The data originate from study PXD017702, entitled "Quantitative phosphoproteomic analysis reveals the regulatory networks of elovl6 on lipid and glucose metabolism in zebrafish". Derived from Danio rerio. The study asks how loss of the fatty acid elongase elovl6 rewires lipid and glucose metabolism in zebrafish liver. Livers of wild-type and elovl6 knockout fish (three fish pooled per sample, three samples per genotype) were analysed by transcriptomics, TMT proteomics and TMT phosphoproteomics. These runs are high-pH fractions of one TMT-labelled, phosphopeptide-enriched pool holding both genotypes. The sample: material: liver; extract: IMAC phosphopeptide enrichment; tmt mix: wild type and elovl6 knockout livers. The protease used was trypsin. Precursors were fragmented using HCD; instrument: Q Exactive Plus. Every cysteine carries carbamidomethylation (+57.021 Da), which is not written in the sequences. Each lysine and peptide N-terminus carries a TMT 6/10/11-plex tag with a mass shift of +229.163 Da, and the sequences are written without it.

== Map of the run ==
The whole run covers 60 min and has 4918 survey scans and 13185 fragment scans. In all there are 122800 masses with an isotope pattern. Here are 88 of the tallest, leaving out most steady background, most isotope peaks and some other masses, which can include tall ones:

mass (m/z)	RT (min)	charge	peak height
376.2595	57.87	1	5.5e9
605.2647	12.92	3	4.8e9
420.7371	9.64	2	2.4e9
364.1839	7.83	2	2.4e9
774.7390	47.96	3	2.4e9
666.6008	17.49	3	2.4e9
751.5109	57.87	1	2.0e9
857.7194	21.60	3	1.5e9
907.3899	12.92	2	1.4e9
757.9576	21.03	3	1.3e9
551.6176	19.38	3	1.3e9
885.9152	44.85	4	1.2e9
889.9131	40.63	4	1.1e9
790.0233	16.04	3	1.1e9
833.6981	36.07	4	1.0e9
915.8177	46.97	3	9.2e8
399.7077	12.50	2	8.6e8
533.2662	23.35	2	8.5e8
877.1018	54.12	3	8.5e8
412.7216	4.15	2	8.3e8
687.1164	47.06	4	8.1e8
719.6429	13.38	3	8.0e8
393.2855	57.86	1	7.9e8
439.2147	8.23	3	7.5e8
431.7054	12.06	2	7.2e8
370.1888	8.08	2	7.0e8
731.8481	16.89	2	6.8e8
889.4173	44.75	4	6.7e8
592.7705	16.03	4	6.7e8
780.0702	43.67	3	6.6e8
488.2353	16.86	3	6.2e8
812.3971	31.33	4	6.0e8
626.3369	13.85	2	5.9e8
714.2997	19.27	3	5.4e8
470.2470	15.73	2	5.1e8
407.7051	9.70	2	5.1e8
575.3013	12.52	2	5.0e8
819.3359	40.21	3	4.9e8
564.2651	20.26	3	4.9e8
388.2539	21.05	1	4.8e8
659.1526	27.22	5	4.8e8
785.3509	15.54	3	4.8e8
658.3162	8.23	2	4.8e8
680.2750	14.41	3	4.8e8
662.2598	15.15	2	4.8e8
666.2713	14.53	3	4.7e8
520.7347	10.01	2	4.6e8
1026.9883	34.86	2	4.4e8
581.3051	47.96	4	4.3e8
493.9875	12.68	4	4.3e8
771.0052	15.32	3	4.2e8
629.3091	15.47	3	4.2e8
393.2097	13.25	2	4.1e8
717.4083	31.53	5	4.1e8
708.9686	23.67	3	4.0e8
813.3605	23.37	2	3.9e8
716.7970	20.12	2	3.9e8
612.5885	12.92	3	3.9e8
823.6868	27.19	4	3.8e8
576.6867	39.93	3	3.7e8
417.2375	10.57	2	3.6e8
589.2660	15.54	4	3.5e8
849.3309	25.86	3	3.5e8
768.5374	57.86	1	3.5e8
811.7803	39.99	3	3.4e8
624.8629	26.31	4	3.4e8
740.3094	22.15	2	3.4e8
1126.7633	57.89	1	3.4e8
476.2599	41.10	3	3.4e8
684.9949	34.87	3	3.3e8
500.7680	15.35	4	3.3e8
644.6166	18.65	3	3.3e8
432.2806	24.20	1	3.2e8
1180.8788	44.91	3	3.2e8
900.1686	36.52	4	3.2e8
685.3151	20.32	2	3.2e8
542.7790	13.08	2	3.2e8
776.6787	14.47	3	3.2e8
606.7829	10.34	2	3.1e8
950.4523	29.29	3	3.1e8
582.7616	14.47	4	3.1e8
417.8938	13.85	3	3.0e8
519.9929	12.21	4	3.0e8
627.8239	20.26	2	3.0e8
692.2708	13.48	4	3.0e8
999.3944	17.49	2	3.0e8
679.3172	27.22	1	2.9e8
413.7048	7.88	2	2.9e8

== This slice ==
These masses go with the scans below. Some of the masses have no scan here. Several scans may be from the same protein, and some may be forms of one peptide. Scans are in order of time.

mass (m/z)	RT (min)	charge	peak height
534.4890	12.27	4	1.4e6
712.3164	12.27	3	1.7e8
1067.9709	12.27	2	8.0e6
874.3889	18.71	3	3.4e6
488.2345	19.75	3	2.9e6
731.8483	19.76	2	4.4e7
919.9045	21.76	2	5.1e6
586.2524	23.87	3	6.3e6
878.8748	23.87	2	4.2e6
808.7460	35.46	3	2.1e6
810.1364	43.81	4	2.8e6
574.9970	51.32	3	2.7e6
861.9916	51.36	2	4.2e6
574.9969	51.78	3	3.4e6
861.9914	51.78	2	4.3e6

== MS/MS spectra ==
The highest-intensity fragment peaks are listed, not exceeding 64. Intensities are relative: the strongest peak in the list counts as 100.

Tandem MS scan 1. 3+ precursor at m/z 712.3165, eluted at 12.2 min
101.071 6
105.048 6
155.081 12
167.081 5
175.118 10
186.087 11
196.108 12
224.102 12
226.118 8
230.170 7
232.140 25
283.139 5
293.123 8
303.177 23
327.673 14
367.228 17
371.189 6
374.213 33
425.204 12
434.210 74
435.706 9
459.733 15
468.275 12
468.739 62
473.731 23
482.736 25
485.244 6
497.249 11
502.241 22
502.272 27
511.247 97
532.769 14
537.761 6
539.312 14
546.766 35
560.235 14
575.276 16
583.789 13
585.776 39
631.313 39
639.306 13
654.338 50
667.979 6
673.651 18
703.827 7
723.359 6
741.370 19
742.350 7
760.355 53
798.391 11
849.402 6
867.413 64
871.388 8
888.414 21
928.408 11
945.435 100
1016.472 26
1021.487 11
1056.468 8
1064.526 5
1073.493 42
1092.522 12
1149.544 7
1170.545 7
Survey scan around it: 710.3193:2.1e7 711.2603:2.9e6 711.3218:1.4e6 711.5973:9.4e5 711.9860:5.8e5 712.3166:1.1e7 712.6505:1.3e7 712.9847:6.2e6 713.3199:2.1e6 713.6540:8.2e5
Annotated peaks:
imm. Q: 101.07
internal PG: 155.08
y1: 175.12
internal GQ: 186.09
internal PGA: 226.12
tag ion: 230.17
y2: 232.14
internal PGAG: 283.14
y3: 303.18
b4^2: 327.67
b1: 367.23
b5^2: 371.19
y4: 374.21
b7-H3PO4^2: 434.21
y8-H2O^2: 435.71
b2: 468.28
b8-H3PO4^2: 482.74
y5-NH3: 485.24
y5: 502.27
b9-H3PO4^2: 511.25
b3: 539.31
b10-H3PO4^2: 546.77
b9^2: 560.24
b11-H3PO4^2: 575.28
y12^2: 585.78
y6: 631.31
b12-H3PO4^2: 639.31
b4: 654.34
b13-H3PO4^2: 703.83
b5-H2O: 723.36
b5: 741.37
y7-H2O: 742.35
y7: 760.36
b6: 798.39
b7-H3PO4: 867.41
y8-NH3: 871.39
y8: 888.41
y9-NH3: 928.41
y9: 945.44
y10: 1016.47
b9-H3PO4: 1021.49
y11-NH3: 1056.47
y11: 1073.49
b10-H3PO4: 1092.52
b11-H3PO4: 1149.54
y12: 1170.55
Putative peptide: HTADSGS(+79.97)PGAGQEEQAAGR
Probability: 99%

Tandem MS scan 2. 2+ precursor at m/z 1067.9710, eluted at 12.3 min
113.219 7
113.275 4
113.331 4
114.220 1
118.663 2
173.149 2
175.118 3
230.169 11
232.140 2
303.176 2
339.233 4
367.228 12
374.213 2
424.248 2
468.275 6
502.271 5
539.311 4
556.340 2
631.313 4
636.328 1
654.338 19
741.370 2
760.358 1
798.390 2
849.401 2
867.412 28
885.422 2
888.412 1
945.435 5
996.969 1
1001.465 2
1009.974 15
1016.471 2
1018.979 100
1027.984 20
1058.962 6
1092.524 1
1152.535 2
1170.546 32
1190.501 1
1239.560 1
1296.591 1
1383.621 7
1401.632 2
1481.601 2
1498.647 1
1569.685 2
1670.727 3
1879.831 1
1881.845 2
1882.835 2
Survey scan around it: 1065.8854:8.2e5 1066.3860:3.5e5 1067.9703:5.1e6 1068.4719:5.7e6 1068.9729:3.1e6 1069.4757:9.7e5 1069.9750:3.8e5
Same neutral mass as scan 1, at another charge and at about the same time. Shared peaks include that scan's y4, y5, y6, y7, y8, y9, y10 and y12.
Annotated peaks:
y1: 175.12
tag ion: 230.17
y2: 232.14
y3: 303.18
a1: 339.23
b1: 367.23
y4: 374.21
b2: 468.28
y5: 502.27
b3: 539.31
y6: 631.31
b4-H2O: 636.33
b4: 654.34
b5: 741.37
y7: 760.36
b6: 798.39
b7-H3PO4: 867.41
y8: 888.41
y9: 945.44
y10: 1016.47
p-H3PO4^2: 1018.98
p-H2O^2: 1058.96
b10-H3PO4: 1092.52
y12-H2O: 1152.54
y12: 1170.55
b10: 1190.50
y13-H3PO4: 1239.56
y14-H3PO4: 1296.59
y15-H3PO4: 1383.62
y15: 1481.60
y16-H3PO4: 1498.65
y17-H3PO4: 1569.69
y18-H3PO4: 1670.73
Putative peptide: HTADSGS(+79.97)PGAGQEEQAAGR
Probability: 99%

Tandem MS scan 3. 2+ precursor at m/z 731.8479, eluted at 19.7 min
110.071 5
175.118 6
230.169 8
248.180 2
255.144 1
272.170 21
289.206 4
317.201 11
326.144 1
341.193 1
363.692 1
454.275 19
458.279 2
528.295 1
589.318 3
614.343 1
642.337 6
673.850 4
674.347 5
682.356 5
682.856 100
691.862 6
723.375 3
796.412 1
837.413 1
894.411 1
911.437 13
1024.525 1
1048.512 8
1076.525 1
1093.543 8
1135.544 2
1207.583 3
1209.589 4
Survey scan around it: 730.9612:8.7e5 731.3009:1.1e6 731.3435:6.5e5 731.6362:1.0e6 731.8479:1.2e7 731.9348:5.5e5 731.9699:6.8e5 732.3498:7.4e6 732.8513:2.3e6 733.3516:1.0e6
Annotated peaks:
y1: 175.12
tag ion: 230.17
y2-NH3: 255.14
y2: 272.17
a1: 289.21
b1: 317.20
internal PNN: 326.14
y3-H3PO4: 341.19
y4-H3PO4: 454.28
b3: 528.30
a4: 614.34
b4: 642.34
p-H3PO4^2: 682.86
y7-H3PO4: 723.38
b6: 796.41
y8-H3PO4: 837.41
b7-NH3: 894.41
b7: 911.44
b8: 1024.53
y10-H3PO4: 1048.51
b9-H3PO4: 1093.54
Putative peptide: SPNNPGDIS(+79.97)PR
Probability: 99%

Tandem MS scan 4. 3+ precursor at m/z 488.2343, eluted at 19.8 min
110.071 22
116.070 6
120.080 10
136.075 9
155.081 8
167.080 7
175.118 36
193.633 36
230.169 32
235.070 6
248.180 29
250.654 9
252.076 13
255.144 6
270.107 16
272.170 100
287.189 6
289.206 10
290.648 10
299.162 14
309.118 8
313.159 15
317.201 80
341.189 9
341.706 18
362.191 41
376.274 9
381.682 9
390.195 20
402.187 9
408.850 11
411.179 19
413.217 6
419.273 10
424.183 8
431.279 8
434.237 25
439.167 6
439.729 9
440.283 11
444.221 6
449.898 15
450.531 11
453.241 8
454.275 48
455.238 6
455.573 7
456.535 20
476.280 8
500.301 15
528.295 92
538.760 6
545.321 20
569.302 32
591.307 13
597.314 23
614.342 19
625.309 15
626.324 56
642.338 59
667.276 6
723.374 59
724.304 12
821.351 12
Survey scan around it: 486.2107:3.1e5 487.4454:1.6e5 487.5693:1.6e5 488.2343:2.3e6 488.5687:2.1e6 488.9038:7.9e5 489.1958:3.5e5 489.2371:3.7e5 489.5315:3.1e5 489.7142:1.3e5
Same neutral mass as scan 3, in a different charge state and at about the same time. The peaks in common include scan 3's b1, b3, b4, y1 and y2.
Annotated peaks:
internal PG: 155.08
y1: 175.12
tag ion: 230.17
y2-NH3: 255.14
internal PGD: 270.11
y2: 272.17
a1: 289.21
b1: 317.20
y3-H3PO4: 341.19
y7-H3PO4^2: 362.19
y7^2: 411.18
y3: 439.17
y4-H3PO4: 454.28
p-H3PO4^3: 455.57
a3: 500.30
b3: 528.30
y5-H3PO4: 569.30
a4: 614.34
b4-NH3: 625.31
y6-H3PO4: 626.32
b4: 642.34
y5: 667.28
y7-H3PO4: 723.37
y6: 724.30
y7: 821.35
Putative peptide: SPNNPGDIS(+79.97)PR
Probability: 99%

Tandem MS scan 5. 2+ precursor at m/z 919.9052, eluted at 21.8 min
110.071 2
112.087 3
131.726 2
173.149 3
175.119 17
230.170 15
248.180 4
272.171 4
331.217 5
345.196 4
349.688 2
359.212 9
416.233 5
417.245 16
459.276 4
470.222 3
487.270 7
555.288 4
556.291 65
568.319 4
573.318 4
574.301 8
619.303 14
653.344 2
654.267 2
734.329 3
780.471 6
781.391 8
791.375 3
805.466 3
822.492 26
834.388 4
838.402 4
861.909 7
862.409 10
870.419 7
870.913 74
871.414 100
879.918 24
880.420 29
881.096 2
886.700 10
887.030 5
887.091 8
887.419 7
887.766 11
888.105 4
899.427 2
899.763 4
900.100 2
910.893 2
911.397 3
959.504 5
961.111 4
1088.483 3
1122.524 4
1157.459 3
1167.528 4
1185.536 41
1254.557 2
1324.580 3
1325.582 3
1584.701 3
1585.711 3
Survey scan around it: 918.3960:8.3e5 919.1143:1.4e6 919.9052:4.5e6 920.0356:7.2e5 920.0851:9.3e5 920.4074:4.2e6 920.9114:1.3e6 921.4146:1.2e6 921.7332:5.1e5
Annotated peaks:
imm. R-NH3: 112.09
y1: 175.12
tag ion: 230.17
a1: 331.22
b1: 359.21
b2: 416.23
y3: 417.25
a3: 459.28
b3: 487.27
b4-H3PO4: 556.29
y5: 619.30
b5-H3PO4: 653.34
b4: 654.27
y6: 734.33
p-H3PO4^2: 870.91
p-H3PO4^2 M+1: 871.41
p-H2O^2: 910.89
p-NH3^2: 911.40
y9: 1088.48
b9-H3PO4: 1122.52
y10-H2O: 1167.53
y10: 1185.54
y11-H3PO4: 1254.56
b11-H3PO4: 1324.58
y12-H3PO4: 1325.58
Putative peptide: EGAS(+79.97)PPQEDSDLER
Probability: 99%

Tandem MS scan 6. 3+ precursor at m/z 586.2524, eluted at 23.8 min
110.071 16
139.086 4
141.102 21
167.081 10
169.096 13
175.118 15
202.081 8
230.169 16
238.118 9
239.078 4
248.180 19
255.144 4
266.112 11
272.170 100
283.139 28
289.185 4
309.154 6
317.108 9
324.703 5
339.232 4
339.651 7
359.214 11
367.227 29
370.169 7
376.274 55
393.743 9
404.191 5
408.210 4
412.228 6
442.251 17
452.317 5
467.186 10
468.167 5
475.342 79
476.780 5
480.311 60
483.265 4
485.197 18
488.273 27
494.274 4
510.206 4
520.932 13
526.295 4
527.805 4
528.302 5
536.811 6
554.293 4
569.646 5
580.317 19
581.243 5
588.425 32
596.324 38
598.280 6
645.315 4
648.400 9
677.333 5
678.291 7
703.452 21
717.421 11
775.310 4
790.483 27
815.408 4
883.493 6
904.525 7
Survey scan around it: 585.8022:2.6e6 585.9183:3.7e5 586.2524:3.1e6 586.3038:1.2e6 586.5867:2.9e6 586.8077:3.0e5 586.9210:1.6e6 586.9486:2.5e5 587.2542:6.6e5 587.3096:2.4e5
Annotated peaks:
imm. H: 110.07
y1: 175.12
tag ion: 230.17
y2-NH3: 255.14
y2: 272.17
b3^2: 289.19
b4^2: 324.70
a1: 339.23
y6^2: 339.65
b5-H3PO4^2: 359.21
b1: 367.23
y4-H3PO4: 412.23
a2: 452.32
b2: 480.31
y5-H3PO4: 483.27
y4: 510.21
y6-H3PO4: 580.32
y5: 581.24
b4: 648.40
y6: 678.29
b5-H3PO4: 717.42
Putative peptide: HLPAS(+79.97)PS(+79.97)PAGT(+79.97)PR
Probability: 99%

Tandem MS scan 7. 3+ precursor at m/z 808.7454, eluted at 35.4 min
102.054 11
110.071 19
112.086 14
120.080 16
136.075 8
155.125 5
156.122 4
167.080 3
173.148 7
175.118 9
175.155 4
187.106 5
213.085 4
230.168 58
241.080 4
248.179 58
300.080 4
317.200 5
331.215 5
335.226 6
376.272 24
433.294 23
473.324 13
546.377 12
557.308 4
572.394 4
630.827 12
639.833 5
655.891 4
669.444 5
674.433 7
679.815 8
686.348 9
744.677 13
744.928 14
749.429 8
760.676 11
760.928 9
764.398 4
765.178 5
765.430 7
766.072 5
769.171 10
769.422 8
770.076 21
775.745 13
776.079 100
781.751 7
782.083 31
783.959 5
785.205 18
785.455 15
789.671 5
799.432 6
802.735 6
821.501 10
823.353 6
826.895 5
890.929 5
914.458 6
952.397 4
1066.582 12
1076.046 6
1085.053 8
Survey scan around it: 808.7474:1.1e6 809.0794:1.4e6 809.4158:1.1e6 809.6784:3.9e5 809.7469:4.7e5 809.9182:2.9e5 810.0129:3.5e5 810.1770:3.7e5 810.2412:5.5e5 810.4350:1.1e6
Annotated peaks:
imm. F: 120.08
tag ion: 230.17
b1: 317.20
y1: 376.27
y2: 433.29
y3: 546.38
b8-H3PO4^2: 630.83
y4: 674.43
b8^2: 679.82
p-H3PO4^3: 776.08
p-H2O^3: 802.74
y5: 821.50
b11-H3PO4^2: 826.90
b12-H3PO4^2: 890.93
y7: 1066.58
Putative peptide: SS(+79.97)SSNKNDNMFQIGK
Probability: 35%
Close rivals: SSS(+79.97)SNKNDNMFQIGK [35%]; SSSS(+79.97)NKNDNMFQIGK [25%]
Positional isomers that this scan does not fully resolve.

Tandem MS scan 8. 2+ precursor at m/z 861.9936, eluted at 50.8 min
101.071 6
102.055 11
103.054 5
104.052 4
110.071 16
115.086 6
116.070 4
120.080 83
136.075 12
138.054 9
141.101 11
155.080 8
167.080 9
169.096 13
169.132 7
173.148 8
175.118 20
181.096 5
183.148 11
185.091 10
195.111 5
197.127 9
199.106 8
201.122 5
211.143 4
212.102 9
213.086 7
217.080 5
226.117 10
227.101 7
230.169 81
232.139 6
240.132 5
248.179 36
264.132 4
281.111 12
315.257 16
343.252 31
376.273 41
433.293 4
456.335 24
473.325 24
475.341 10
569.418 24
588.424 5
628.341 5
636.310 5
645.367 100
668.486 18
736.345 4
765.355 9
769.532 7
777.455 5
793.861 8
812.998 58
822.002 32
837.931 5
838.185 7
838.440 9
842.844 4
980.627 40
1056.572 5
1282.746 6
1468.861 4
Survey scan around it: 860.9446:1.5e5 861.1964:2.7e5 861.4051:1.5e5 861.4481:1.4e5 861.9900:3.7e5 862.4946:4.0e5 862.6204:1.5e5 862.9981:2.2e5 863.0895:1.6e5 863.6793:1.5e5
Annotated peaks:
imm. Q: 101.07
imm. Y: 136.08
y1: 175.12
tag ion: 230.17
a1: 315.26
b1: 343.25
b2: 456.34
b3: 569.42
y5-NH3: 628.34
y5: 645.37
b4: 668.49
b5: 769.53
p-H3PO4^2: 813.00
b7-H3PO4: 980.63
y9-H3PO4: 1056.57
y11-H3PO4: 1282.75
Putative peptide: ILIVTQT(+79.97)PPYLR
Probability: 98%

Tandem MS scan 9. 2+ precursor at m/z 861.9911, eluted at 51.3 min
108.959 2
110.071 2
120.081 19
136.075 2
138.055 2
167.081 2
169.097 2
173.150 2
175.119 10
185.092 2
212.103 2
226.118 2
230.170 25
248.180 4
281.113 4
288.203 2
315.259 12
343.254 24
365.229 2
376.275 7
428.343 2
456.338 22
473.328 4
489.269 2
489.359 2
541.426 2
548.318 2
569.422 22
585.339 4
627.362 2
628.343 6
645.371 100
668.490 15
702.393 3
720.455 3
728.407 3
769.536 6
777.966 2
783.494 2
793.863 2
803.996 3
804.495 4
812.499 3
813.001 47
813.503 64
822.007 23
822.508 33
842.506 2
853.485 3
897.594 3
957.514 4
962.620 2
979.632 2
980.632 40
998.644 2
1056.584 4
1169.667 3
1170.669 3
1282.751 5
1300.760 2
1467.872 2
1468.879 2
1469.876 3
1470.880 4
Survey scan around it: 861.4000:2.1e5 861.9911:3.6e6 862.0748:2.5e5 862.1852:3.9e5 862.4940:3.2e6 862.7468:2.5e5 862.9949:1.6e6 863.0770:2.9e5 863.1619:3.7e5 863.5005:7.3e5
Same precursor as scan 8. The peaks in common include that scan's b1, b2, b3, b4, b5, y1 and y5.
Annotated peaks:
imm. Y: 136.08
y1: 175.12
tag ion: 230.17
y2: 288.20
a1: 315.26
b1: 343.25
a2: 428.34
b2: 456.34
a3: 541.43
y4: 548.32
b3: 569.42
y10-H3PO4^2: 585.34
y5-NH3: 628.34
y5: 645.37
b4: 668.49
y6-H3PO4: 728.41
b5: 769.54
p-H3PO4^2: 813.00
p-H3PO4^2 M+1: 813.50
b6: 897.59
y8-H3PO4: 957.51
b7-H3PO4: 980.63
y9-H3PO4: 1056.58
y10-H3PO4: 1169.67
y10-H3PO4 M+1: 1170.67
y11-H3PO4: 1282.75
Putative peptide: ILIVTQT(+79.97)PPYLR
Probability: 99%

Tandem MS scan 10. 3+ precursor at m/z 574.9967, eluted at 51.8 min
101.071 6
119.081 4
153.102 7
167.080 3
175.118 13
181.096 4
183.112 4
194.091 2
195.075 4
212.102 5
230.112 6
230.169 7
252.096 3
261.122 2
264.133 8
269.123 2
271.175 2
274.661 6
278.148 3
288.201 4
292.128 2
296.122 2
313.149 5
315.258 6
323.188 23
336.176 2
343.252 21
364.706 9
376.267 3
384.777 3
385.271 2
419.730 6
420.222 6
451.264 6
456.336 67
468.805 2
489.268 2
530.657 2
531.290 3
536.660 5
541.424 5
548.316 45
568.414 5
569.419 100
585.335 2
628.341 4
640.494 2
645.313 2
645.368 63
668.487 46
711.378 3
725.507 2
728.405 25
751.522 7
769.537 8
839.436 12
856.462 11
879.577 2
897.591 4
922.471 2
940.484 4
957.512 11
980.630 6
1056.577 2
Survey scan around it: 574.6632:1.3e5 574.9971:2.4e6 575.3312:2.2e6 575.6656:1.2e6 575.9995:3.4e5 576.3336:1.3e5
Same neutral mass as scan 9, at another charge and at about the same time. The peaks in common include scan 9's b3, b4, b5, b6, y1, y2, y4 and y5.
Annotated peaks:
imm. Q: 101.07
y1: 175.12
internal TQ-H2O: 212.10
internal TQ: 230.11
tag ion: 230.17
internal PY: 261.12
y2-NH3: 271.18
y4^2: 274.66
y2: 288.20
a1: 315.26
y5^2: 323.19
b1: 343.25
y6-H3PO4^2: 364.71
y3: 451.26
b2: 456.34
y4-NH3: 531.29
a3: 541.42
y4: 548.32
b3: 569.42
y10-H3PO4^2: 585.34
y5-NH3: 628.34
a4: 640.49
y5: 645.37
b4: 668.49
y6-H3PO4: 728.41
b5-H2O: 751.52
b5: 769.54
y7-H3PO4: 856.46
b6-H2O: 879.58
b6: 897.59
y8-H3PO4: 957.51
b7-H3PO4: 980.63
y9-H3PO4: 1056.58
Putative peptide: ILIVTQT(+79.97)PPYLR
Probability: 99%

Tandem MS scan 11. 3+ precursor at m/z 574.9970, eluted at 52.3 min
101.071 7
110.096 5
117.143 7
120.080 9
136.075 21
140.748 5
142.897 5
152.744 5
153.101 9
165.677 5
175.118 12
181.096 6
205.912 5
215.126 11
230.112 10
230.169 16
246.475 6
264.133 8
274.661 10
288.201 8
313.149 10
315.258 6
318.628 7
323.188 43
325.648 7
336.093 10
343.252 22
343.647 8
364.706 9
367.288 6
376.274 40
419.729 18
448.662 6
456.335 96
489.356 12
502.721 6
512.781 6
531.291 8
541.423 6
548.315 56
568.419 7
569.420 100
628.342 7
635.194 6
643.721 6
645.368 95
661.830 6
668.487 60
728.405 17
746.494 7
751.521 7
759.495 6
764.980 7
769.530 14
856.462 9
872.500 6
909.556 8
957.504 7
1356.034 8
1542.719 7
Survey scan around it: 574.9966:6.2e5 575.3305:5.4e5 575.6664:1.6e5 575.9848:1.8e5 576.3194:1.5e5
Same precursor as scan 10. Shared peaks include that scan's b4, b5, y1, y2, y4, y4^2, y5 and y5^2.
Annotated peaks:
imm. Q: 101.07
imm. Y: 136.08
y1: 175.12
internal TQ: 230.11
tag ion: 230.17
y4^2: 274.66
y2: 288.20
a1: 315.26
y5^2: 323.19
b1: 343.25
y6-H3PO4^2: 364.71
b2: 456.34
y4-NH3: 531.29
a3: 541.42
y4: 548.32
b3: 569.42
y5-NH3: 628.34
y5: 645.37
b4: 668.49
y6-H3PO4: 728.41
b5-H2O: 751.52
b5: 769.53
y7-H3PO4: 856.46
y8-H3PO4: 957.50
Putative peptide: ILIVTQT(+79.97)PPYLR
Probability: 99%

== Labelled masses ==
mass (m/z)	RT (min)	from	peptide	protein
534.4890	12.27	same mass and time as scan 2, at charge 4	HTADSGS(+79.97)PGAGQEEQAAGR	larp1
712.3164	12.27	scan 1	HTADSGS(+79.97)PGAGQEEQAAGR	larp1
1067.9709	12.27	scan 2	HTADSGS(+79.97)PGAGQEEQAAGR	larp1
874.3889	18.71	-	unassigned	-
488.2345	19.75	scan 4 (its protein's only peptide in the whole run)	SPNNPGDIS(+79.97)PR	acaa1 (rests on one peptide)
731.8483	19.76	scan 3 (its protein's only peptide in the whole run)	SPNNPGDIS(+79.97)PR	acaa1 (rests on one peptide)
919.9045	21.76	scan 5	EGAS(+79.97)PPQEDSDLER	dync1i2b
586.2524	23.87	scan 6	HLPAS(+79.97)PS(+79.97)PAGT(+79.97)PR	larp1
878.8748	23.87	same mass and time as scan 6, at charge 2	HLPAS(+79.97)PS(+79.97)PAGT(+79.97)PR	larp1
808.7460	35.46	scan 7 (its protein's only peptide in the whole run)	SS(+79.97)SSNKNDNMFQIGK (site uncertain)	sub1a (rests on one peptide)
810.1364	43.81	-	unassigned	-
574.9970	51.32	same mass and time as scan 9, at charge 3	ILIVTQT(+79.97)PPYLR	larp1
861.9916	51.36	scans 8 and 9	ILIVTQT(+79.97)PPYLR	larp1
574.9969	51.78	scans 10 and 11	ILIVTQT(+79.97)PPYLR	larp1
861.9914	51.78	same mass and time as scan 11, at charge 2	ILIVTQT(+79.97)PPYLR	larp1

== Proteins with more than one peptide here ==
- Scans 1, 2, 6, 8, 9, 10 and 11: 3 peptides of La-related protein 1 isoform X1 (larp1, A0A8M9P457). These scans cover residues 33-51, 417-429 and 541-552 of its 993 residues.